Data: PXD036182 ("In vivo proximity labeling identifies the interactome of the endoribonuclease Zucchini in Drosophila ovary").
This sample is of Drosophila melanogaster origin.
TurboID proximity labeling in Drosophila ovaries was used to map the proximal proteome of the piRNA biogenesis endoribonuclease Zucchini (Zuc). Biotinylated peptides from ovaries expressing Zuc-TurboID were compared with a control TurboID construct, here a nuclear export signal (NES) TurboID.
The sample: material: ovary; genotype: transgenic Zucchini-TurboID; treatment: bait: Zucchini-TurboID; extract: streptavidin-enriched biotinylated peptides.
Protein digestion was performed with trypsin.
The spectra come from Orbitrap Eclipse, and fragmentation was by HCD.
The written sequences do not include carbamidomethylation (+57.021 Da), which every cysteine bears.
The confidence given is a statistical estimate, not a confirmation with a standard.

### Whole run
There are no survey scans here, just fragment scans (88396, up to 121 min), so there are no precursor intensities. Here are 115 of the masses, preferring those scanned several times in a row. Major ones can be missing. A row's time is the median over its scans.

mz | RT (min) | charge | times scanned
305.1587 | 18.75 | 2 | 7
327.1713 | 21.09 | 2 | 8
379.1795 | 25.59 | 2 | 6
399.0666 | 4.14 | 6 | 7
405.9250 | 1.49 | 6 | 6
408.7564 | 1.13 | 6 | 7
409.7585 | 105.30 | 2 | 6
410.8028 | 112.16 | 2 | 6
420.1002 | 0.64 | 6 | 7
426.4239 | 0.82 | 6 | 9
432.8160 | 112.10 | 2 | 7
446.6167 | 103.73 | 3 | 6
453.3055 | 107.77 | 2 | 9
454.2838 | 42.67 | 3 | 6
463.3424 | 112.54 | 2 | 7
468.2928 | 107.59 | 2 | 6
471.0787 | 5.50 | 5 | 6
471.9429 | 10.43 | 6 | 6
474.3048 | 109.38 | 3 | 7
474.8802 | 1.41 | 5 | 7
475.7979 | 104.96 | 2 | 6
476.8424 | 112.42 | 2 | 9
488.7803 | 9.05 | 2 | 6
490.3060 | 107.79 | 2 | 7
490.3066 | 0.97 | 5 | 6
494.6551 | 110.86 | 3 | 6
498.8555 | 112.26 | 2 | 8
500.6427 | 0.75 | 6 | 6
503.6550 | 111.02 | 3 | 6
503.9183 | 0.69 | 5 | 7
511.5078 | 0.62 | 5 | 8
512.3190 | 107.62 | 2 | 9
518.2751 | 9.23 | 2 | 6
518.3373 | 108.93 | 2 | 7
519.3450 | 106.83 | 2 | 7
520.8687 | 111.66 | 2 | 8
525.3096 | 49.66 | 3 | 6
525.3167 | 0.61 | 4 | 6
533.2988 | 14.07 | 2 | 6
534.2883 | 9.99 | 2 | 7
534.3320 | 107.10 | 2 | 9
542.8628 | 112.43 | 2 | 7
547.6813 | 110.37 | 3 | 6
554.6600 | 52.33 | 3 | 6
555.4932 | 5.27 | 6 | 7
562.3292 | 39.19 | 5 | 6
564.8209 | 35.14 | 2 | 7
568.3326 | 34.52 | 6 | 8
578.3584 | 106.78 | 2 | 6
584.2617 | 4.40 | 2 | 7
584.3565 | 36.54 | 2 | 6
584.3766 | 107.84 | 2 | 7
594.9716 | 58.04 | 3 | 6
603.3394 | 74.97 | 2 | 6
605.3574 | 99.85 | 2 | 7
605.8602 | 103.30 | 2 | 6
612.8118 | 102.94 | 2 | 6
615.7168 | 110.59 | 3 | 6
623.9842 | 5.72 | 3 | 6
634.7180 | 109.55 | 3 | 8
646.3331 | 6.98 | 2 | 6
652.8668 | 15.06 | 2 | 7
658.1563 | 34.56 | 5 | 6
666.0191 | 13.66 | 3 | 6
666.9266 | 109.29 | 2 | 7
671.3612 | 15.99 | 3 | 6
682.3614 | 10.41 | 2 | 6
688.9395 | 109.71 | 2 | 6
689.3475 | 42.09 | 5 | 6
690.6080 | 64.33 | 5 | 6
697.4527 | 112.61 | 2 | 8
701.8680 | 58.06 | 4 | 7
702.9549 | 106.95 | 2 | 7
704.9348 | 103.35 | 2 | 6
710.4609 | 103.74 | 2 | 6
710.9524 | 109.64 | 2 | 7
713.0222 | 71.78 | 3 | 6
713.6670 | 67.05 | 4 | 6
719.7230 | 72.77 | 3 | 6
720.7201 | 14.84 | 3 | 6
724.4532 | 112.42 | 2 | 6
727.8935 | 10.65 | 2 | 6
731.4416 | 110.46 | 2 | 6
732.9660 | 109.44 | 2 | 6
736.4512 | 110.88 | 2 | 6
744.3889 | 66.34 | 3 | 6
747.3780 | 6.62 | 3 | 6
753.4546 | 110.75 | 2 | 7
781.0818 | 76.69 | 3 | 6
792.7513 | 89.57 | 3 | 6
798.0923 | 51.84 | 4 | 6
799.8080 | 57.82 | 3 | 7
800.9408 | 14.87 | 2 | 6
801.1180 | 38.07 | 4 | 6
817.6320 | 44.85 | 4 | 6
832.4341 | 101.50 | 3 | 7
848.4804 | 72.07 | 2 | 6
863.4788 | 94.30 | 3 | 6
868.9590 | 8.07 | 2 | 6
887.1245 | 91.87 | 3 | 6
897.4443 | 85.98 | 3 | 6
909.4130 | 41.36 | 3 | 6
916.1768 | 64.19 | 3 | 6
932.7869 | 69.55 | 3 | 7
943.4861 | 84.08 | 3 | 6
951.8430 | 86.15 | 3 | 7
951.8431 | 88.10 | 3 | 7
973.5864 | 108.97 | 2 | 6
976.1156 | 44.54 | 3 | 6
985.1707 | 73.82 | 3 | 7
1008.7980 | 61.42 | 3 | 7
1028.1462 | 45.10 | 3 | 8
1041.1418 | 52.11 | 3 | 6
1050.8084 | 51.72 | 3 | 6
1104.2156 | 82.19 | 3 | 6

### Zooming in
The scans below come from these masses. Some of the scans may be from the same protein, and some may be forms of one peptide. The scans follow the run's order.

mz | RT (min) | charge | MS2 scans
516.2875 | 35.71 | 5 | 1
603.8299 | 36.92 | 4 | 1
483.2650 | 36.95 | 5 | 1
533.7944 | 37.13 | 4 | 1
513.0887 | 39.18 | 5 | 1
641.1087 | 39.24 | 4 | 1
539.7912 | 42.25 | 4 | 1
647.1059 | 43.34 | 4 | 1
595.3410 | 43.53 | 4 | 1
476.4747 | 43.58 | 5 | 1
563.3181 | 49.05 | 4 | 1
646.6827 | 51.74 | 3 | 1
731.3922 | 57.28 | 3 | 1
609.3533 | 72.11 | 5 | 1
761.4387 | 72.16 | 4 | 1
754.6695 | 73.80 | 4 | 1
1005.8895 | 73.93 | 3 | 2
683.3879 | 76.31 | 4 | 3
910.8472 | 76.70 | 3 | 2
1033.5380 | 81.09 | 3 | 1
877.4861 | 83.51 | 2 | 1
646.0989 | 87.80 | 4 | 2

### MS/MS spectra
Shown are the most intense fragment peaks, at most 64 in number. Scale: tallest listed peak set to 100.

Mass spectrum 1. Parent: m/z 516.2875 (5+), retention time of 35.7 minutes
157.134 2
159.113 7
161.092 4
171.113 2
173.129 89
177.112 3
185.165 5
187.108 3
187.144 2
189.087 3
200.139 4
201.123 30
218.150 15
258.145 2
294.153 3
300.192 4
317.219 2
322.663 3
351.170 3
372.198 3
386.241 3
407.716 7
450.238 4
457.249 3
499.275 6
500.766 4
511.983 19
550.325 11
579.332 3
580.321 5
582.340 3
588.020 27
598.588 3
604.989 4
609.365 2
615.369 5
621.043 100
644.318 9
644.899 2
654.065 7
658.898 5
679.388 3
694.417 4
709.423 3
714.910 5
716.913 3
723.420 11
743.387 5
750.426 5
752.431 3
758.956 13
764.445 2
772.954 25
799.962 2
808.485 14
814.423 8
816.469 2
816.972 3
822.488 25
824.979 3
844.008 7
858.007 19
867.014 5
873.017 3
First choice: STIKFQMKKVLCLSVAVGHVGM[Oxidation]K (probable)
Source protein: Large ribosomal subunit protein uL1 (RpL10Ab, Q9VTP4)
Annotation:
161.092 a2
189.087 b2
322.663 y6²⁺
351.170 y3
372.198 y7²⁺
386.241 y4-CH4SO
407.716 y8²⁺
450.238 y4
457.249 y9²⁺
500.766 y10²⁺
580.321 y6-CH4SO
644.318 y6
679.388 y7-CH4SO
743.387 y7
750.426 y8-CH4SO
814.423 y8

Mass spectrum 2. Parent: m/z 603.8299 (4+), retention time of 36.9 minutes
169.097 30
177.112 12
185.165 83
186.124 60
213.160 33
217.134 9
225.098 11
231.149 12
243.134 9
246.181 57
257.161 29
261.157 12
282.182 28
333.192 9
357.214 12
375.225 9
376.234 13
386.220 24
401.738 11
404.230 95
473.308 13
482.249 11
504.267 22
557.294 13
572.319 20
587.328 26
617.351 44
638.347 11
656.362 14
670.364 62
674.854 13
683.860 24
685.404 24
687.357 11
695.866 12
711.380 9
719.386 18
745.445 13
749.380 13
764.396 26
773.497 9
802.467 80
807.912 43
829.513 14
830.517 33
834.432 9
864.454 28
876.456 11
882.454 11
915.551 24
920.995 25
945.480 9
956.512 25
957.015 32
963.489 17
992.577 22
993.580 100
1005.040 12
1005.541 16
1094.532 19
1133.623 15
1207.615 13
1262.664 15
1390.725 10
First choice: AGKFPALLSHQESMIGKIEEVK (secure)
Source protein: Large ribosomal subunit protein uL1 (RpL10Ab, Q9VTP4)
Annotation:
169.097 int(PA)
186.124 int(GK)
225.098 int(SH)
243.134 int(IE)
246.181 y2
257.161 b3
282.182 int(PAL)
333.192 int(GKF)
357.214 y3-H2O
375.225 y3
376.234 a4
386.220 b4-H2O
401.738 y7²⁺
404.230 b4
504.267 y4
572.319 b6
617.351 y5
670.364 y18³⁺
674.854 b13-H2O²⁺
683.860 b13²⁺
685.404 b7
687.357 y12-NH3²⁺
695.866 y12²⁺
719.386 y19³⁺
745.445 y6
749.380 b14²⁺
764.396 y13²⁺
802.467 y7
807.912 y14²⁺
834.432 b16²⁺
864.454 y15²⁺
915.551 y8
920.995 y16²⁺
956.512 y17²⁺
957.015 y17²⁺ isotope
1005.040 y18²⁺
1005.541 y18²⁺ isotope
1133.623 y10
1262.664 y11
1390.725 y12

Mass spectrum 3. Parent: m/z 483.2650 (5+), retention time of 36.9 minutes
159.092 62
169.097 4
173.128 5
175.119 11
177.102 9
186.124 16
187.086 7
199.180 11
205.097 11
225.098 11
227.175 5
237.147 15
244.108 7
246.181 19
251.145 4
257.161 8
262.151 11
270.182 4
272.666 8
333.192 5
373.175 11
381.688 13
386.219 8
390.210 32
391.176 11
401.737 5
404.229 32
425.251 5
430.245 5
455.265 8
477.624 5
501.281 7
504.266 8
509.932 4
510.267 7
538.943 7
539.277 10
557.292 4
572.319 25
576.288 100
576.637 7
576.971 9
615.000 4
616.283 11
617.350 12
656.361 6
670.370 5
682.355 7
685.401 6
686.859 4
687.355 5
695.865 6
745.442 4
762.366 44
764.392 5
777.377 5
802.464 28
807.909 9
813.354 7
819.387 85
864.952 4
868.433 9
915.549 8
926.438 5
Same neutral mass as scan 2, in a different charge state and at about the same time. Shared peaks include scan 2's y5, y6, y7, y7²⁺, y8, y12²⁺, y13²⁺ and y14²⁺.
First choice: AGKFPALLSHQESMIGKIEEVK (secure)
Source protein: Large ribosomal subunit protein uL1 (RpL10Ab, Q9VTP4)
Annotation:
246.181 y2
251.145 b5²⁺
257.161 b3
333.192 int(GKF)
386.219 b4-H2O
401.737 y7²⁺
404.229 b4
430.245 int(GKFP)
501.281 b5
504.266 y4
509.932 y13³⁺
510.267 y13³⁺ isotope
538.943 y14³⁺
539.277 y14³⁺ isotope
572.319 b6
576.637 y15³⁺
576.971 y15³⁺ isotope
617.350 y5
685.401 b7
686.859 y12-H2O²⁺
687.355 y12-NH3²⁺
695.865 y12²⁺
745.442 y6
764.392 y13²⁺
802.464 y7
807.909 y14²⁺
915.549 y8
Another precursor seems to contribute: FGWWQSR/2 at m/z 483.73, with y1 175.119, b2 205.097, y2 262.151, y3 390.210, b3 391.176, y4 576.288, y5 762.366, y6 819.387

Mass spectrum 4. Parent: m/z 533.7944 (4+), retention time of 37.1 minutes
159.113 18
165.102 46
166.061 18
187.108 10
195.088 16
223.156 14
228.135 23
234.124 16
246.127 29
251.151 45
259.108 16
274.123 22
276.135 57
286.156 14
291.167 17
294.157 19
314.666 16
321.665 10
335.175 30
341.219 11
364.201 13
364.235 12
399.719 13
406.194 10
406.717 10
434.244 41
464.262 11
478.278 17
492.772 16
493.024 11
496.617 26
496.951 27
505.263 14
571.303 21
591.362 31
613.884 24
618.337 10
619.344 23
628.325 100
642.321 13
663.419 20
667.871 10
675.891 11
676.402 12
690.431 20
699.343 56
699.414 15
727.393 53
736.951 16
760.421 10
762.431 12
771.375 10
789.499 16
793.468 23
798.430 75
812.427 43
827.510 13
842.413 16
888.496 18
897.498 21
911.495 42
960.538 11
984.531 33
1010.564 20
First choice: FQMKKVLCLSVAVGHVGMK (secure)
Source protein: Large ribosomal subunit protein uL1 (RpL10Ab, Q9VTP4)
Annotation:
228.135 int(AVG)
259.108 b2-NH3
276.135 b2
286.156 y5²⁺
294.157 int(VGH)
314.666 y6²⁺
335.175 y3
364.201 y7²⁺
399.719 y8²⁺
434.244 y4
492.772 y10²⁺
571.303 y5
618.337 b10²⁺
628.325 y6
667.871 b11²⁺
727.393 y7
762.431 b6
798.430 y8
897.498 y9
984.531 y10

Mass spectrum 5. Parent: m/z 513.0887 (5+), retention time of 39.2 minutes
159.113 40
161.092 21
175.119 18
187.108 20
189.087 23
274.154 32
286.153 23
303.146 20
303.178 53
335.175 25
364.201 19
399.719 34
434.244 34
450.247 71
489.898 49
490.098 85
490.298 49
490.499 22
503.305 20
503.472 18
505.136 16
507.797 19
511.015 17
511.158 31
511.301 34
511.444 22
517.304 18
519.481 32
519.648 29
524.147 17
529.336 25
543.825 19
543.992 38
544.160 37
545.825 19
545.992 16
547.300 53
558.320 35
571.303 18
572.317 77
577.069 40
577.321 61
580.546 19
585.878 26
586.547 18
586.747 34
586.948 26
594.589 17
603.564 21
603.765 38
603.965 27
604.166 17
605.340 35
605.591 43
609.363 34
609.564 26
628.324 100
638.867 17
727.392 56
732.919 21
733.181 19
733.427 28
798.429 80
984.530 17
Against scan 1, this peptide measures about 15.99 Da lighter. The peaks in common include that scan's b2. Moved by the same mass, divided by the ion's charge: scan 1's y3 to 335.175, y4 to 434.244, y6 to 628.324, y7 to 727.392, y7²⁺ to 364.201.
First choice: STIKFQMKKVLCLSVAVGHVGMK (probable)
Source protein: Large ribosomal subunit protein uL1 (RpL10Ab, Q9VTP4)
Annotation:
161.092 a2
189.087 b2
286.153 y5²⁺
335.175 y3
364.201 y7²⁺
399.719 y8²⁺
434.244 y4
571.303 y5
628.324 y6
727.392 y7
798.429 y8
984.530 y10

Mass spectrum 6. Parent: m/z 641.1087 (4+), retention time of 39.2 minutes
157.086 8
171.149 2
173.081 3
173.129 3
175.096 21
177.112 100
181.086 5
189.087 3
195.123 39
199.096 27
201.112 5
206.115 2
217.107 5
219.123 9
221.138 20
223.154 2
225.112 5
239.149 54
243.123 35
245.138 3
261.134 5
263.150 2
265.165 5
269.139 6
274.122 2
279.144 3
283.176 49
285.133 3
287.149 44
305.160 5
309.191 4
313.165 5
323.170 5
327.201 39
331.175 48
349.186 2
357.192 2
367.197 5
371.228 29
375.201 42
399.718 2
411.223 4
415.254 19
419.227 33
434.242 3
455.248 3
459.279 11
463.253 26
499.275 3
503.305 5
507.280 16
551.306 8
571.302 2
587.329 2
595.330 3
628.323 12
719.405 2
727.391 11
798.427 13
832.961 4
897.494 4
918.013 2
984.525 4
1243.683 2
Same neutral mass as scan 5, in a different charge state and at about the same time. Shared peaks include that scan's b2, y4, y5, y6, y7, y8, y8²⁺ and y10.
First choice: STIKFQMKKVLCLSVAVGHVGMK (probable)
Source protein: Large ribosomal subunit protein uL1 (RpL10Ab, Q9VTP4)
Annotation:
189.087 b2
399.718 y8²⁺
434.242 y4
571.302 y5
628.323 y6
727.391 y7
798.427 y8
832.961 b14²⁺
897.494 y9
918.013 b16²⁺
984.525 y10

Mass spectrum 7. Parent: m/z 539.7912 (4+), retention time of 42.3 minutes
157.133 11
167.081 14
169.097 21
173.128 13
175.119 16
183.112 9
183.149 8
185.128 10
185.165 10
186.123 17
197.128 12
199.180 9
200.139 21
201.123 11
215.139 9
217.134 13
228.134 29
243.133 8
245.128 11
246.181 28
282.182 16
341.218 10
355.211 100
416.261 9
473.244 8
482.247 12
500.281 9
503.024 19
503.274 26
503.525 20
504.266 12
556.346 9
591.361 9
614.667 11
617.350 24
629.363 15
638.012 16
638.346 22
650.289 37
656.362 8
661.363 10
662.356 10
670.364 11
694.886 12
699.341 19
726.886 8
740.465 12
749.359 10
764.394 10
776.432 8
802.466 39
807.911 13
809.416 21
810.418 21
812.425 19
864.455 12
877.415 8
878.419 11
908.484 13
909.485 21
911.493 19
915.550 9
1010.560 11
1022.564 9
Compared with scan 3, the neutral mass is about 256.15 Da lighter. Recurring here: that scan's y2, y4, y5, y7, y8, y13²⁺ and y14²⁺. Shifted by that mass: that scan's b5 to 245.128 (b2 here).
First choice: FPALLSHQESMIGKIEEVK (secure)
Source protein: Large ribosomal subunit protein uL1 (RpL10Ab, Q9VTP4)
Annotation:
217.134 a2
245.128 b2
246.181 y2
282.182 int(PAL)
503.024 y18⁴⁺
503.274 y18⁴⁺ isotope
503.525 y18⁴⁺ 2nd isotope
504.266 y4
617.350 y5
629.363 b6
638.012 y17³⁺
638.346 y17³⁺ isotope
670.364 y18³⁺
764.394 y13²⁺
802.466 y7
807.911 y14²⁺
864.455 y15²⁺
915.550 y8

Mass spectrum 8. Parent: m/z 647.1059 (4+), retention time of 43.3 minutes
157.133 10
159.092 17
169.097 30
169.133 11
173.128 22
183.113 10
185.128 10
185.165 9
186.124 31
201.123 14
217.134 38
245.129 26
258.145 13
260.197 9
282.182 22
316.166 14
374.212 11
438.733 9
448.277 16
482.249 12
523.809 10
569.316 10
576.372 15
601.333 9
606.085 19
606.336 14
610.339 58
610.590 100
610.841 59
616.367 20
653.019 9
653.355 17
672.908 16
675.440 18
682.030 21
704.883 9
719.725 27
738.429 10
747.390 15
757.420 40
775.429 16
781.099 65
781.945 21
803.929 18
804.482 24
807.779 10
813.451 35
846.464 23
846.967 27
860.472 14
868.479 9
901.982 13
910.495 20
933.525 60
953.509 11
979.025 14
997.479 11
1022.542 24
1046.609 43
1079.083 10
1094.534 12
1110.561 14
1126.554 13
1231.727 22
Against scan 7, this peptide measures about 429.26 Da heavier. The peaks in common include scan 7's b2. Shifted by that mass, divided by the ion's charge: that scan's y2 to 675.440 (y6 here), y4 to 933.525 (y8 here), y5 to 1046.609 (y9 here), y7 to 1231.727 (y11 here), y13²⁺ to 979.025 (y17²⁺ here).
First choice: FPALLSHQESMIGKIEEVKSTIK (secure)
Source protein: Large ribosomal subunit protein uL1 (RpL10Ab, Q9VTP4)
Annotation:
157.133 int(AL-CO)
169.097 int(PA)
173.128 int(LS-CO)
183.113 int(LS-H2O)
185.128 int(AL)
186.124 int(GK)
201.123 int(LS)
217.134 a2
245.129 b2
260.197 y2
282.182 int(PAL)
316.166 b3
448.277 y4
523.809 y9²⁺
576.372 y5
610.339 y22⁴⁺
610.590 y22⁴⁺ isotope
610.841 y22⁴⁺ 2nd isotope
616.367 y11²⁺
653.019 y17³⁺
653.355 y17³⁺ isotope
672.908 y12²⁺
675.440 y6
682.030 y18³⁺
719.725 y19³⁺
738.429 y13²⁺
757.420 y20³⁺
781.099 y21³⁺
781.945 y14²⁺
804.482 y7
813.451 y22³⁺
846.464 y15²⁺
846.967 y15²⁺ isotope
901.982 y16-NH3²⁺
910.495 y16²⁺
933.525 y8
979.025 y17²⁺
1022.542 y18²⁺
1046.609 y9
1079.083 y19²⁺
1110.561 b10
1231.727 y11

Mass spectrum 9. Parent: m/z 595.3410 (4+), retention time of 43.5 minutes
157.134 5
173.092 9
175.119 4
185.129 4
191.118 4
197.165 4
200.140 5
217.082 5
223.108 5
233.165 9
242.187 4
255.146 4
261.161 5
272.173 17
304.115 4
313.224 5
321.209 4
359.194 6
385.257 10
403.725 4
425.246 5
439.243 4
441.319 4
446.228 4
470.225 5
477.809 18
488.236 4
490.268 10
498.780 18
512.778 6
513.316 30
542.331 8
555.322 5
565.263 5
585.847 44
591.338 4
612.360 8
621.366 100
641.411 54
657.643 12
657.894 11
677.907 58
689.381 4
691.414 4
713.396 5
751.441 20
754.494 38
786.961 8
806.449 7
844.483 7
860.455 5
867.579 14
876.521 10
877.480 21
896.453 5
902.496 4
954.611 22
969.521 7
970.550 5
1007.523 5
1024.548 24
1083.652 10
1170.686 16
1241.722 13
First choice: KLAKSYDAFLASESLIKQIPR (secure)
Source protein: Large ribosomal subunit protein uL1 (RpL10Ab, Q9VTP4)
Annotation:
157.134 int(LA-CO)
175.119 y1
185.129 int(LA)
200.140 int(AK)
217.082 int(SE)
233.165 int(FL-CO)
242.187 b2
255.146 y2-NH3
261.161 int(FL)
272.173 y2
304.115 int(SES)
313.224 b3
321.209 y5²⁺
385.257 y3
403.725 b7²⁺
439.243 b8²⁺
441.319 b4
477.809 y8²⁺
512.778 b9²⁺
513.316 y4
542.331 y9²⁺
585.847 y10²⁺
612.360 y11-H2O²⁺
621.366 y11²⁺
641.411 y5
677.907 y12²⁺
689.381 y18³⁺
691.414 b6
751.441 y13²⁺
754.494 y6
786.961 y14²⁺
806.449 b7
860.455 b8-NH3
867.579 y7
877.480 b8
954.611 y8
969.521 y17²⁺
1007.523 b9-NH3
1024.548 b9
1083.652 y9
1170.686 y10
1241.722 y11

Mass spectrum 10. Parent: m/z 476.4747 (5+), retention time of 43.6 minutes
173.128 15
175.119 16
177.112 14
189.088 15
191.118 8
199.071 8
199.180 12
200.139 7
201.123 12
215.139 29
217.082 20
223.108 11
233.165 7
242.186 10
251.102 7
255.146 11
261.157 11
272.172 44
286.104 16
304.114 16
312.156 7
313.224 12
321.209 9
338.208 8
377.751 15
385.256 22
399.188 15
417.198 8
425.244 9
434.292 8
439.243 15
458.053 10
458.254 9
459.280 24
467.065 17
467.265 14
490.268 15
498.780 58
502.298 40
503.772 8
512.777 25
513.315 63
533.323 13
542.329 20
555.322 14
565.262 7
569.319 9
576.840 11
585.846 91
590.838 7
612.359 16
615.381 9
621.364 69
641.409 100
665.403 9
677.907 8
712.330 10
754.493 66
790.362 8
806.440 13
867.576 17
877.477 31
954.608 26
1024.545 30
The same neutral mass as scan 9, in a different charge state and at about the same time. The peaks in common include scan 9's y5²⁺, y6, y7, y8, y9²⁺, y10²⁺, y11²⁺ and y12²⁺.
First choice: KLAKSYDAFLASESLIKQIPR (secure)
Source protein: Large ribosomal subunit protein uL1 (RpL10Ab, Q9VTP4)
Annotation:
173.128 int(SL-CO)
175.119 y1
189.088 int(SE-CO)
199.071 int(SE-H2O)
200.139 int(AK)
201.123 int(SL)
217.082 int(SE)
223.108 int(SY-CO)
242.186 b2
251.102 int(SY)
255.146 y2-NH3
272.172 y2
286.104 int(SES-H2O)
304.114 int(SES)
313.224 b3
321.209 y5²⁺
377.751 y6²⁺
385.256 y3
417.198 int(SESL)
434.292 y7²⁺
439.243 b8²⁺
503.772 b9-H2O²⁺
512.777 b9²⁺
513.315 y4
533.323 y9-H2O²⁺
542.329 y9²⁺
569.319 b10²⁺
576.840 y10-H2O²⁺
585.846 y10²⁺
612.359 y11-H2O²⁺
621.364 y11²⁺
641.409 y5
677.907 y12²⁺
754.493 y6
806.440 b7
867.576 y7
877.477 b8
954.608 y8
1024.545 b9

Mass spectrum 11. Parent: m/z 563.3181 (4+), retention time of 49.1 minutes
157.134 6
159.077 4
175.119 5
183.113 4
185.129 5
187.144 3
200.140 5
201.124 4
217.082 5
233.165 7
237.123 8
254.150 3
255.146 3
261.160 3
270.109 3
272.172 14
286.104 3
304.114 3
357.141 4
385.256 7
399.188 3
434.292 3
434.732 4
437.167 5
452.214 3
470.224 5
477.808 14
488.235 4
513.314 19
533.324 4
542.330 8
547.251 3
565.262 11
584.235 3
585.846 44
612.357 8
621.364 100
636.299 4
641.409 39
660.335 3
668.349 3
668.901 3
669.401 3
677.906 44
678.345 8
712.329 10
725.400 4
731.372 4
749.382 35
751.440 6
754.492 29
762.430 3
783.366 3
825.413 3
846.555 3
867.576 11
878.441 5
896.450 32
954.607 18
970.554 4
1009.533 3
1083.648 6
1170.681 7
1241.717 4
Against scan 9, this peptide measures about 128.09 Da lighter. The peaks in common include scan 9's y9, y9²⁺, y10, y10²⁺, y11, y11²⁺, y12²⁺ and y13²⁺. Moved by the same mass: that scan's b3 to 185.129 (b2 here), b7 to 678.345 (b6 here), b8 to 749.382 (b7 here), b9 to 896.450 (b8 here).
First choice: LAKSYDAFLASESLIKQIPR (secure)
Source protein: Large ribosomal subunit protein uL1 (RpL10Ab, Q9VTP4)
Annotation:
157.134 a2
159.077 int(AS)
175.119 y1
183.113 int(SL-H2O)
185.129 b2
200.140 int(AK)
201.124 int(SL)
217.082 int(SE)
233.165 int(FL-CO)
255.146 y2-NH3
261.160 int(FL)
272.172 y2
286.104 int(SES-H2O)
304.114 int(SES)
385.256 y3
434.292 y7²⁺
437.167 int(SYDA)
477.808 y8²⁺
513.314 y4
533.324 y9-H2O²⁺
542.330 y9²⁺
585.846 y10²⁺
612.357 y11-H2O²⁺
621.364 y11²⁺
641.409 y5
660.335 b6-H2O
668.901 y12-H2O²⁺
669.401 y12-H2O²⁺ isotope
677.906 y12²⁺
678.345 b6
731.372 b7-H2O
749.382 b7
751.440 y13²⁺
754.492 y6
867.576 y7
878.441 b8-H2O
896.450 b8
954.607 y8
1009.533 b9
1083.648 y9
1170.681 y10
1241.717 y11

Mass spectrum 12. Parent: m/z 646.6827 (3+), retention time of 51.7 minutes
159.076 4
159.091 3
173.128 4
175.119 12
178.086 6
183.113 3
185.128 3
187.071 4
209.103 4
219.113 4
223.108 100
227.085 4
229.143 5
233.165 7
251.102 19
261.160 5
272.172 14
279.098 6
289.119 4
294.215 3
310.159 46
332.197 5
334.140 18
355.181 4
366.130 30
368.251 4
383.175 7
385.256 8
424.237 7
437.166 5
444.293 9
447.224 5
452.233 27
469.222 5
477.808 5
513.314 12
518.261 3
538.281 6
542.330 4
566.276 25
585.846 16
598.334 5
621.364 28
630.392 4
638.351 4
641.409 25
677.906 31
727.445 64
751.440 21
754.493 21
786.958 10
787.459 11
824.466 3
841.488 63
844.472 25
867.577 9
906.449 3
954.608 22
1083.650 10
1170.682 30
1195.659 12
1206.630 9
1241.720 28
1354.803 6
Against scan 11, this peptide measures about 312.22 Da lighter. Shared peaks include that scan's y9, y9²⁺, y10, y10²⁺, y11, y11²⁺, y12²⁺ and y13²⁺. Moved by the same mass: that scan's b6 to 366.130 (b3 here), b7 to 437.166 (b4 here).
First choice: SYDAFLASESLIKQIPR (secure)
Source protein: Large ribosomal subunit protein uL1 (RpL10Ab, Q9VTP4)
Annotation:
159.076 int(AS)
175.119 y1
185.128 int(LA)
187.071 int(DA)
219.113 int(AF)
223.108 a2
233.165 int(FL-CO)
251.102 b2
261.160 int(FL)
272.172 y2
279.098 int(YD)
332.197 int(AFL)
334.140 int(DAF)
366.130 b3
385.256 y3
437.166 b4
447.224 int(DAFL)
477.808 y8²⁺
513.314 y4
542.330 y9²⁺
585.846 y10²⁺
621.364 y11²⁺
641.409 y5
677.906 y12²⁺
751.440 y13²⁺
754.493 y6
786.958 y14²⁺
787.459 y14²⁺ isotope
844.472 y15²⁺
867.577 y7
954.608 y8
1083.650 y9
1170.682 y10
1241.720 y11
1354.803 y12

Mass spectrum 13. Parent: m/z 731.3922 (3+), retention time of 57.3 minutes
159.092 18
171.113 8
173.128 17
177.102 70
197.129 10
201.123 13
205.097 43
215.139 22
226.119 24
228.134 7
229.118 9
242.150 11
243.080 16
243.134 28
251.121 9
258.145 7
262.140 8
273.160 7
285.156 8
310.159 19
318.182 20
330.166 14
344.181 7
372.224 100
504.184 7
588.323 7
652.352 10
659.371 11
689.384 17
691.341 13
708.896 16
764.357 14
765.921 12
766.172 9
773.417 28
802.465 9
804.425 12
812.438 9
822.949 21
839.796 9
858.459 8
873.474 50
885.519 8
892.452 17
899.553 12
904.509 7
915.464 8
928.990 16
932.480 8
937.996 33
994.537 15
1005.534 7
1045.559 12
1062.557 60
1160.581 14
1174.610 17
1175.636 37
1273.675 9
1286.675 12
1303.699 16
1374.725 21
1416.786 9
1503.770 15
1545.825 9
First choice: GFLETVELQIGLKNYDPQK (secure)
Source protein: Large ribosomal subunit protein uL1 (RpL10Ab, Q9VTP4)
Annotation:
171.113 int(IG)
173.128 int(TV-CO)
177.102 a2
201.123 int(TV)
205.097 b2
215.139 int(LE-CO)
226.119 int(PQ)
229.118 int(VE)
242.150 int(LQ)
243.134 int(LE)
258.145 y2-NH3
318.182 b3
330.166 int(ETV)
344.181 int(LET)
372.224 y3
588.323 y10²⁺
652.352 y11²⁺
708.896 y12²⁺
764.357 y6
773.417 y13²⁺
822.949 y14²⁺
873.474 y15²⁺
892.452 y7
928.990 y16-H2O²⁺
937.996 y16²⁺
994.537 y17²⁺
1005.534 y8
1062.557 y9
1175.636 y10
1286.675 y11-NH3
1303.699 y11
1416.786 y12
1545.825 y13

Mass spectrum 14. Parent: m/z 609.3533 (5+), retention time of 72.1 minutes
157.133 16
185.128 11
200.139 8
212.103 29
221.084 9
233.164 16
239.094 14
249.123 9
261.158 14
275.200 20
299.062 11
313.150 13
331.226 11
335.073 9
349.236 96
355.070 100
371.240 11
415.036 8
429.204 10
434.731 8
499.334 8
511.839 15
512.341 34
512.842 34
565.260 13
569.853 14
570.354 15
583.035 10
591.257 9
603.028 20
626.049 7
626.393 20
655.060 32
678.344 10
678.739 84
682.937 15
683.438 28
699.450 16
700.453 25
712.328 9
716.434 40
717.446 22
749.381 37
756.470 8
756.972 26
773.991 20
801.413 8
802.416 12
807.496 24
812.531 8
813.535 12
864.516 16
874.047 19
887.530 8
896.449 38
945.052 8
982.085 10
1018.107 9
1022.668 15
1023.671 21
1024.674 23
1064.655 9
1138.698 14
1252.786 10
Against scan 11, this peptide measures about 792.49 Da heavier. The peaks in common include scan 11's b2, b6, b7 and b8. Moved by the same mass, divided by the ion's charge: scan 11's y2 to 1064.655 (y10 here), y8²⁺ to 874.047 (y16²⁺ here), y10²⁺ to 982.085 (y18²⁺ here).
First choice: LAKSYDAFLASESLIKQIPRLLGPGLNK (probable)
Source protein: Large ribosomal subunit protein uL1 (RpL10Ab, Q9VTP4)
Annotation:
157.133 a2
185.128 b2
212.103 int(GPG)
261.158 y2
583.035 y16³⁺
626.049 y17³⁺
655.060 y18³⁺
678.344 b6
678.739 y19³⁺
716.434 y20³⁺
717.446 y13²⁺
749.381 b7
773.991 y14²⁺
874.047 y16²⁺
896.449 b8
982.085 y18²⁺
1064.655 y10

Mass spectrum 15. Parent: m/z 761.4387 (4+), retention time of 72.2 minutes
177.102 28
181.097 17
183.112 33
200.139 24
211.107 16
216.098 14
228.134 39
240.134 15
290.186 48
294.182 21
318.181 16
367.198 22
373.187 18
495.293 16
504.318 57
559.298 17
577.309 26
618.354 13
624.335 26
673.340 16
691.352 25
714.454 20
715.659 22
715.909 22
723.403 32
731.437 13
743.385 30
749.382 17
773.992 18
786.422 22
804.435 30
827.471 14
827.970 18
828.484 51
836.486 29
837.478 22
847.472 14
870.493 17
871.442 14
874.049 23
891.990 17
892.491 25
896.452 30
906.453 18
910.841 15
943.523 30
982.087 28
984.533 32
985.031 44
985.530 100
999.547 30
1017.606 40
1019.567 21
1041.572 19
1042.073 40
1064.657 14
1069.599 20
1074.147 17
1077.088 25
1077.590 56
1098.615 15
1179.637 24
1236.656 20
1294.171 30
Same neutral mass as scan 14, at another charge and at about the same time. Shared peaks include scan 14's b7, b8, y10, y14²⁺, y16²⁺ and y18²⁺.
First choice: LAKSYDAFLASESLIKQIPRLLGPGLNK (probable)
Source protein: Large ribosomal subunit protein uL1 (RpL10Ab, Q9VTP4)
Annotation:
749.382 b7
773.992 y14²⁺
827.471 y23³⁺
874.049 y16²⁺
896.452 b8
910.841 y25³⁺
982.087 y18²⁺
1017.606 y19²⁺
1064.657 y10
1074.147 y20²⁺
Another precursor seems to contribute: INPQHTIPTLVDNGFALWESRAIQVYLVEKYGK/5 at m/z 760.81, with b2 228.134, y3 367.198, y4 495.293, y5 624.335, b6 691.352, y6 723.403, b7 804.435, y7 836.486, y8 999.547, y9 1098.615

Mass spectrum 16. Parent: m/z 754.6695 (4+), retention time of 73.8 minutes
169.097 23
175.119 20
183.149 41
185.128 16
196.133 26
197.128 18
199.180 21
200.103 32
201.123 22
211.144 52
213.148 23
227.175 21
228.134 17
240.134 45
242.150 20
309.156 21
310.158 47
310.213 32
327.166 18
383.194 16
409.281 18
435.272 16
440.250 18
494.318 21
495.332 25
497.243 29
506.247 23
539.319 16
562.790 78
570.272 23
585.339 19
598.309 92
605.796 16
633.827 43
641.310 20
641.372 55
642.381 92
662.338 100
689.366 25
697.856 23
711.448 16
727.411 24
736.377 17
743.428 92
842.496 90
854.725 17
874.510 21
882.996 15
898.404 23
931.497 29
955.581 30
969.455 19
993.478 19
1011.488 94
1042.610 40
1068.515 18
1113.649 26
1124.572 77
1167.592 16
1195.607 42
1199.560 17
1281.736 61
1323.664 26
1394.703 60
First choice: DGYNHPLTLLAAGAIAGVPAASLVTPADVIK (probable)
Source protein: Electrogenic aspartate/glutamate antiporter Aralar, mitochondrial (Aralar, Q9VA73)
Annotation:
169.097 int(PA)
183.149 int(PL-CO)
185.128 int(LA)
197.128 int(VP)
199.180 int(LL-CO)
200.103 int(AAG)
201.123 int(SL)
211.144 int(PL)
227.175 int(LL)
228.134 int(AGV)
240.134 int(PAA)
242.150 int(GAI)
327.166 int(PAAS)
383.194 int(PADV)
440.250 int(PAASL)
497.243 b9-H2O²⁺
506.247 b9²⁺
539.319 int(PAASLV)
562.790 b10²⁺
598.309 b11²⁺
633.827 b12²⁺
641.372 y13²⁺
642.381 y6
662.338 b13²⁺
697.856 b14²⁺
743.428 y7
842.496 y8
898.404 b8
955.581 y9
993.478 b9-H2O
1011.488 b9
1042.610 y10
1113.649 y11
1124.572 b10
1195.607 b11
1281.736 y13
1323.664 b13
1394.703 b14

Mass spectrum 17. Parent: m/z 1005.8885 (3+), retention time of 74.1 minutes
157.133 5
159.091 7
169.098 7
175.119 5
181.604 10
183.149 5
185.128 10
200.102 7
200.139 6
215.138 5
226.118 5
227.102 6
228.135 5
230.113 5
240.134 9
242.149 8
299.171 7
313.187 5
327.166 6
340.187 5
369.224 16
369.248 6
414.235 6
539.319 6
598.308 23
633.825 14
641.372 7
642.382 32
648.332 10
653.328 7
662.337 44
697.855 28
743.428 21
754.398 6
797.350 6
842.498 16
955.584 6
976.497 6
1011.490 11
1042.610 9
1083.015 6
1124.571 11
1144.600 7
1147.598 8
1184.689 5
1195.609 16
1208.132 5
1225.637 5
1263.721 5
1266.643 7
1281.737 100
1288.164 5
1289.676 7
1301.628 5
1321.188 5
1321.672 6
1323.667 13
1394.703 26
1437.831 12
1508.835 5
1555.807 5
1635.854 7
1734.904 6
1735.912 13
Same neutral mass as scan 16, at another charge and at about the same time. The peaks in common include that scan's b14²⁺, y6, y7, y8, y9, y10, y13 and y13²⁺.
First choice: DGYNHPLTLLAAGAIAGVPAASLVTPADVIK (secure)
Source protein: Electrogenic aspartate/glutamate antiporter Aralar, mitochondrial (Aralar, Q9VA73)
Annotation:
157.133 int(LA-CO)
169.098 int(PA)
185.128 int(LA)
200.102 int(AAG)
215.138 int(LT)
228.135 int(AGV)
230.113 int(AAS)
240.134 int(PAA)
242.149 int(GAI)
313.187 int(LAAG)
327.166 int(PAAS)
369.248 int(LLAA)
539.319 int(PAASLV)
598.308 b11²⁺
633.825 b12²⁺
641.372 y13²⁺
642.382 y6
653.328 b13-H2O²⁺
662.337 b13²⁺
697.855 b14²⁺
743.428 y7
754.398 b15²⁺
797.350 b7
842.498 y8
955.584 y9
1011.490 b9
1042.610 y10
1124.571 b10
1184.689 y12
1195.609 b11
1263.721 y13-H2O
1266.643 b12
1281.737 y13
1323.667 b13
1394.703 b14
1437.831 y15
1635.854 b17
1734.904 b18

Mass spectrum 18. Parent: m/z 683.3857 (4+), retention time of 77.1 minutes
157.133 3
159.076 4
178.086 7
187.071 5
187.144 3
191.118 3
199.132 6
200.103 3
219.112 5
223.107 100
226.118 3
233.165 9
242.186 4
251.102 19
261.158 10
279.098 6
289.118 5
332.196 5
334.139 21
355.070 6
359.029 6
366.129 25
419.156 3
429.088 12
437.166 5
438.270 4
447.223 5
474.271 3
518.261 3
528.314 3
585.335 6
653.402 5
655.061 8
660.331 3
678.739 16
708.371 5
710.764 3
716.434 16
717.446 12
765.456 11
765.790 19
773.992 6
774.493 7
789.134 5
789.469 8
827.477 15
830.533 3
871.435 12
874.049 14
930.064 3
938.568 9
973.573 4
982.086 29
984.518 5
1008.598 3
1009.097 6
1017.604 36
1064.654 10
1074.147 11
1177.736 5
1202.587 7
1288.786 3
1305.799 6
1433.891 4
Against scan 15, the neutral mass is about 312.21 Da lighter. The peaks in common include scan 15's y10, y14²⁺, y16²⁺, y18²⁺, y19²⁺, y20²⁺ and y23³⁺. Shifted by that mass: that scan's b7 to 437.166 (b4 here).
First choice: SYDAFLASESLIKQIPRLLGPGLNK (secure)
Source protein: Large ribosomal subunit protein uL1 (RpL10Ab, Q9VTP4)
Annotation:
159.076 int(AS)
187.071 int(DA)
191.118 int(AF-CO)
219.112 int(AF)
223.107 a2
242.186 int(IK)
251.102 b2
261.158 y2
279.098 int(YD)
332.196 int(AFL)
334.139 int(DAF)
366.129 b3
419.156 b4-H2O
437.166 b4
447.223 int(DAFL)
528.314 y5
585.335 y6
653.402 y12²⁺
655.061 y18³⁺
678.739 y19³⁺
716.434 y20³⁺
717.446 y13²⁺
765.456 y21³⁺
765.790 y21³⁺ isotope
773.992 y14²⁺
774.493 y14²⁺ isotope
789.134 y22³⁺
789.469 y22³⁺ isotope
827.477 y23³⁺
830.533 y15²⁺
874.049 y16²⁺
930.064 y17-NH3²⁺
938.568 y17²⁺
973.573 y18-NH3²⁺
982.086 y18²⁺
1008.598 y19-H2O²⁺
1009.097 y19-NH3²⁺
1017.604 y19²⁺
1064.654 y10
1074.147 y20²⁺
1177.736 y11
1305.799 y12
1433.891 y13

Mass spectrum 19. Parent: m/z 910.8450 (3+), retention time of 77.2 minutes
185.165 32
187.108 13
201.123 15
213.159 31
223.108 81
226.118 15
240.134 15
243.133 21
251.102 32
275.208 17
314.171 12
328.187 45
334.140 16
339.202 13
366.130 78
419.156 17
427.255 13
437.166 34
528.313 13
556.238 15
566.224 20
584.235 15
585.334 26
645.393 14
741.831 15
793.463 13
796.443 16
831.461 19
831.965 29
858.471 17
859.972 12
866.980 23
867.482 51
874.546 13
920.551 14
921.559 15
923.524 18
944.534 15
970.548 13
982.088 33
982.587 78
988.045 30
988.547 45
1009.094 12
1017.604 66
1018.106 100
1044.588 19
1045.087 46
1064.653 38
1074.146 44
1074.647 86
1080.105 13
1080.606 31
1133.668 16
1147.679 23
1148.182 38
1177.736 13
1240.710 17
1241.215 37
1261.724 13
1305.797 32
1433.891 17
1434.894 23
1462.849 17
Same neutral mass as scan 18, at another charge and at about the same time. The peaks in common include that scan's y6, y10, y11, y12, y13, y18²⁺, y19²⁺ and y20²⁺.
First choice: SYDAFLASESLIKQIPRLLGPGLNK (secure)
Source protein: Large ribosomal subunit protein uL1 (RpL10Ab, Q9VTP4)
Annotation:
223.108 a2
251.102 b2
334.140 int(DAF)
339.202 int(QIP)
366.130 b3
419.156 b4-H2O
437.166 b4
528.313 y5
556.238 a5
566.224 b5-H2O
584.235 b5
585.334 y6
982.088 y18²⁺
1009.094 y19-NH3²⁺
1017.604 y19²⁺
1018.106 y19²⁺ isotope
1064.653 y10
1074.146 y20²⁺
1074.647 y20²⁺ isotope
1147.679 y21²⁺
1148.182 y21²⁺ isotope
1177.736 y11
1240.710 y23²⁺
1241.215 y23²⁺ isotope
1305.797 y12
1433.891 y13
1434.894 y13 isotope
Another precursor seems to contribute: LVDVSYGGENGFNQAIELAAESLQNVKFIQEKK/4 at m/z 910.47, with b2 213.159, y2 275.208, b3 328.187, b4 427.255, y5 645.393, y7 920.551, y9 1133.668, y10 1261.724

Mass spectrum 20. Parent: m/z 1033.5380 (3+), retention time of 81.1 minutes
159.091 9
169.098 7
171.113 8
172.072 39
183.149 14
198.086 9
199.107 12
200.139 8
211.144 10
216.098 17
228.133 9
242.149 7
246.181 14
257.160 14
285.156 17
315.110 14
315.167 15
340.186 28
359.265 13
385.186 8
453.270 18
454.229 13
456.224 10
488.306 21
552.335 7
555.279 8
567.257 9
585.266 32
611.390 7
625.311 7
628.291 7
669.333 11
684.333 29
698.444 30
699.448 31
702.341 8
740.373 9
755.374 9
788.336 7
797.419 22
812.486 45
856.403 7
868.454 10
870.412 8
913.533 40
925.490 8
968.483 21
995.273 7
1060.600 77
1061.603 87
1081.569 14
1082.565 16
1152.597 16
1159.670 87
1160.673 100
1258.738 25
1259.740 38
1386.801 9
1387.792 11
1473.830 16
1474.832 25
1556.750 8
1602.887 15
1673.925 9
First choice: GNIPTWAEVLAGGCAGASQVVFTNPLEIVK (secure)
Source protein: Electrogenic aspartate/glutamate antiporter Aralar, mitochondrial (Aralar, Q9VA73)
Annotation:
159.091 immonium W
171.113 int(PT-CO)
172.072 b2
183.149 int(IP-CO)
198.086 int(SQ-H2O)
199.107 int(PT)
200.139 int(NI-CO)
211.144 int(IP)
216.098 int(SQ)
228.133 int(NI)
242.149 int(LAG)
246.181 y2
257.160 a3
285.156 b3
315.167 int(SQV)
340.186 int(PLE)
359.265 y3
385.186 int(PTW)
453.270 int(PLEI)
454.229 int(NPLE)
456.224 int(PTWA)
488.306 y4
552.335 int(PLEIV)
585.266 int(PTWAE)
669.333 b6
684.333 int(PTWAEV)
698.444 y6
740.373 b7
812.486 y7
913.533 y8
968.483 b9
1060.600 y9
1061.603 y9 isotope
1081.569 b10
1082.565 b10 isotope
1152.597 b11
1159.670 y10
1160.673 y10 isotope
1258.738 y11
1259.740 y11 isotope
1386.801 y12
1473.830 y13
1474.832 y13 isotope

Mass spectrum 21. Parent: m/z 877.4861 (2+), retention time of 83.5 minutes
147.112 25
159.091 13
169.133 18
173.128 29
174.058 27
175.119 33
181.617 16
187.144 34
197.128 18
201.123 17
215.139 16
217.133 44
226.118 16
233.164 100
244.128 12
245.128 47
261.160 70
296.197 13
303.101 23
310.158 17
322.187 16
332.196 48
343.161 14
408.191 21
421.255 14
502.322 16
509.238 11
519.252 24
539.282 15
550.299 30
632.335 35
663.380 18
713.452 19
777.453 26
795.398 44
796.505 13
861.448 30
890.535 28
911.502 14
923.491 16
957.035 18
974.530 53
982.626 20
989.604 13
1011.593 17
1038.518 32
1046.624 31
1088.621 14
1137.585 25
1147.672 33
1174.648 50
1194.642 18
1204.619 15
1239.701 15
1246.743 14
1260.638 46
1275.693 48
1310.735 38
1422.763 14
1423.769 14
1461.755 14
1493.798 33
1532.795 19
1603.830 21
First choice: FIAFTSLLNNMELIK (probable)
Source protein: Electrogenic aspartate/glutamate antiporter Aralar, mitochondrial (Aralar, Q9VA73)
Annotation:
147.112 y1
233.164 a2
261.160 b2
332.196 b3
502.322 y4
861.448 y7
974.530 y8
1174.648 y10
1275.693 y11
1422.763 y12
1423.769 y12 isotope
1493.798 y13

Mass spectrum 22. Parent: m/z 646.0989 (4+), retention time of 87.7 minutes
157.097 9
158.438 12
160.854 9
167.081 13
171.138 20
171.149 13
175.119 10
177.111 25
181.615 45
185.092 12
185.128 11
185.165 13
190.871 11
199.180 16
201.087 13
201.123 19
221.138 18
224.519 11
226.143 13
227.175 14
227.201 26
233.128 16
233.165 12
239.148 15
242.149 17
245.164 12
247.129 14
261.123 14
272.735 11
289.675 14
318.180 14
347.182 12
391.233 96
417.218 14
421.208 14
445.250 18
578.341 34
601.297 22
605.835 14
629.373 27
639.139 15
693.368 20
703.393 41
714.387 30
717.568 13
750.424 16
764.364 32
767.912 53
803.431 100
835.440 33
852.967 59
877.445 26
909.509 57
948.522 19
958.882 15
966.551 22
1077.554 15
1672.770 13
First choice: YPSATMLLVAELSKEIAADFRQK (secure)
Source protein: LD33178p (CG12258, Q9VF83)
Annotation:
157.097 int(PS-CO)
167.081 int(PS-H2O)
185.092 int(PS)
185.128 int(IA)
199.180 int(LL-CO)
201.087 int(AE)
201.123 int(LS)
227.175 int(LL)
233.128 a2
261.123 b2
289.675 y4²⁺
417.218 int(ATML)
578.341 y4
601.297 int(PSATML)
693.368 y5
703.393 y12²⁺
764.364 b7
767.912 y13²⁺
803.431 y14²⁺
835.440 y7
852.967 y15²⁺
877.445 b8
909.509 y16²⁺
948.522 y8

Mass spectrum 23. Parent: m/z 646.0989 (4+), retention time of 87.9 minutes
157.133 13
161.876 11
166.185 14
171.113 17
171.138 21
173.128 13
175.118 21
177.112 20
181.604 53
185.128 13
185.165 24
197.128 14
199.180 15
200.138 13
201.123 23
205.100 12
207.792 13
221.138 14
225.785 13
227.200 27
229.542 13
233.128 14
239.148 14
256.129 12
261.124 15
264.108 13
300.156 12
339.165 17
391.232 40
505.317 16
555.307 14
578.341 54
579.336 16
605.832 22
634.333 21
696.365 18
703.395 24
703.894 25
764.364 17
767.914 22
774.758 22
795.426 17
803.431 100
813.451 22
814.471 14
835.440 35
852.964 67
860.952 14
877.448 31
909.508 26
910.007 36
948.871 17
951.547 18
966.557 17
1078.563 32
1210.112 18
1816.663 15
Same precursor as scan 22 and at about the same time. Shared peaks include that scan's b8, y4, y7, y12²⁺, y13²⁺, y14²⁺, y15²⁺ and y16²⁺.
First choice: YPSATMLLVAELSKEIAADFRQK (probable)
Source protein: LD33178p (CG12258, Q9VF83)
Annotation:
233.128 a2
256.129 int(PSA)
261.124 b2
300.156 int(VAE)
578.341 y4
703.395 y12²⁺
703.894 y12²⁺ isotope
764.364 b7
767.914 y13²⁺
803.431 y14²⁺
835.440 y7
852.964 y15²⁺
877.448 b8
909.508 y16²⁺
910.007 y16²⁺ isotope

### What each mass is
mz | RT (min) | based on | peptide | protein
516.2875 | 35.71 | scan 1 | STIKFQMKKVLCLSVAVGHVGM[Oxidation]K | RpL10Ab
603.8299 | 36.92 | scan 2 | AGKFPALLSHQESMIGKIEEVK | RpL10Ab
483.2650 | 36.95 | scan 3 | AGKFPALLSHQESMIGKIEEVK | RpL10Ab
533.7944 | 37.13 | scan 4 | FQMKKVLCLSVAVGHVGMK | RpL10Ab
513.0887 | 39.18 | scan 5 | STIKFQMKKVLCLSVAVGHVGMK | RpL10Ab
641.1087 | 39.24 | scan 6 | STIKFQMKKVLCLSVAVGHVGMK | RpL10Ab
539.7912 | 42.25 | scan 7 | FPALLSHQESMIGKIEEVK | RpL10Ab
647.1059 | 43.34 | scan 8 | FPALLSHQESMIGKIEEVKSTIK | RpL10Ab
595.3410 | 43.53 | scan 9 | KLAKSYDAFLASESLIKQIPR | RpL10Ab
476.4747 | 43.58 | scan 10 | KLAKSYDAFLASESLIKQIPR | RpL10Ab
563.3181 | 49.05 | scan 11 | LAKSYDAFLASESLIKQIPR | RpL10Ab
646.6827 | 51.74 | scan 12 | SYDAFLASESLIKQIPR | RpL10Ab
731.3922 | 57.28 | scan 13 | GFLETVELQIGLKNYDPQK | RpL10Ab
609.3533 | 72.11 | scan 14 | LAKSYDAFLASESLIKQIPRLLGPGLNK | RpL10Ab
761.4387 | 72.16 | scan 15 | LAKSYDAFLASESLIKQIPRLLGPGLNK | RpL10Ab
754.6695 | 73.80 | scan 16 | DGYNHPLTLLAAGAIAGVPAASLVTPADVIK | Aralar
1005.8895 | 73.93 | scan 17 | DGYNHPLTLLAAGAIAGVPAASLVTPADVIK | Aralar
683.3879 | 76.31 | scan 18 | SYDAFLASESLIKQIPRLLGPGLNK | RpL10Ab
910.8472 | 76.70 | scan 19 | SYDAFLASESLIKQIPRLLGPGLNK | RpL10Ab
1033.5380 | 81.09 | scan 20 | GNIPTWAEVLAGGCAGASQVVFTNPLEIVK | Aralar
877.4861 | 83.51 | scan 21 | FIAFTSLLNNMELIK | Aralar
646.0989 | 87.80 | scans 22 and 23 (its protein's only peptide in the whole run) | YPSATMLLVAELSKEIAADFRQK | LD33178p (Q9VF83) (rests on one peptide)

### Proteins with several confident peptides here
- Scans 1, 2, 3, 4, 5, 6, 7, 8, 9, 10, 11, 12, 13, 14, 15, 18 and 19: 11 peptides of Large ribosomal subunit protein uL1 (RpL10Ab, Q9VTP4). These scans cover residues 27-45 and 102-175 of its 217 residues.
- Scans 16, 17, 20 and 21: 3 peptides of Electrogenic aspartate/glutamate antiporter Aralar, mitochondrial (Aralar, Q9VA73). These scans cover residues 235-249, 437-466 and 528-558 of its 695 residues.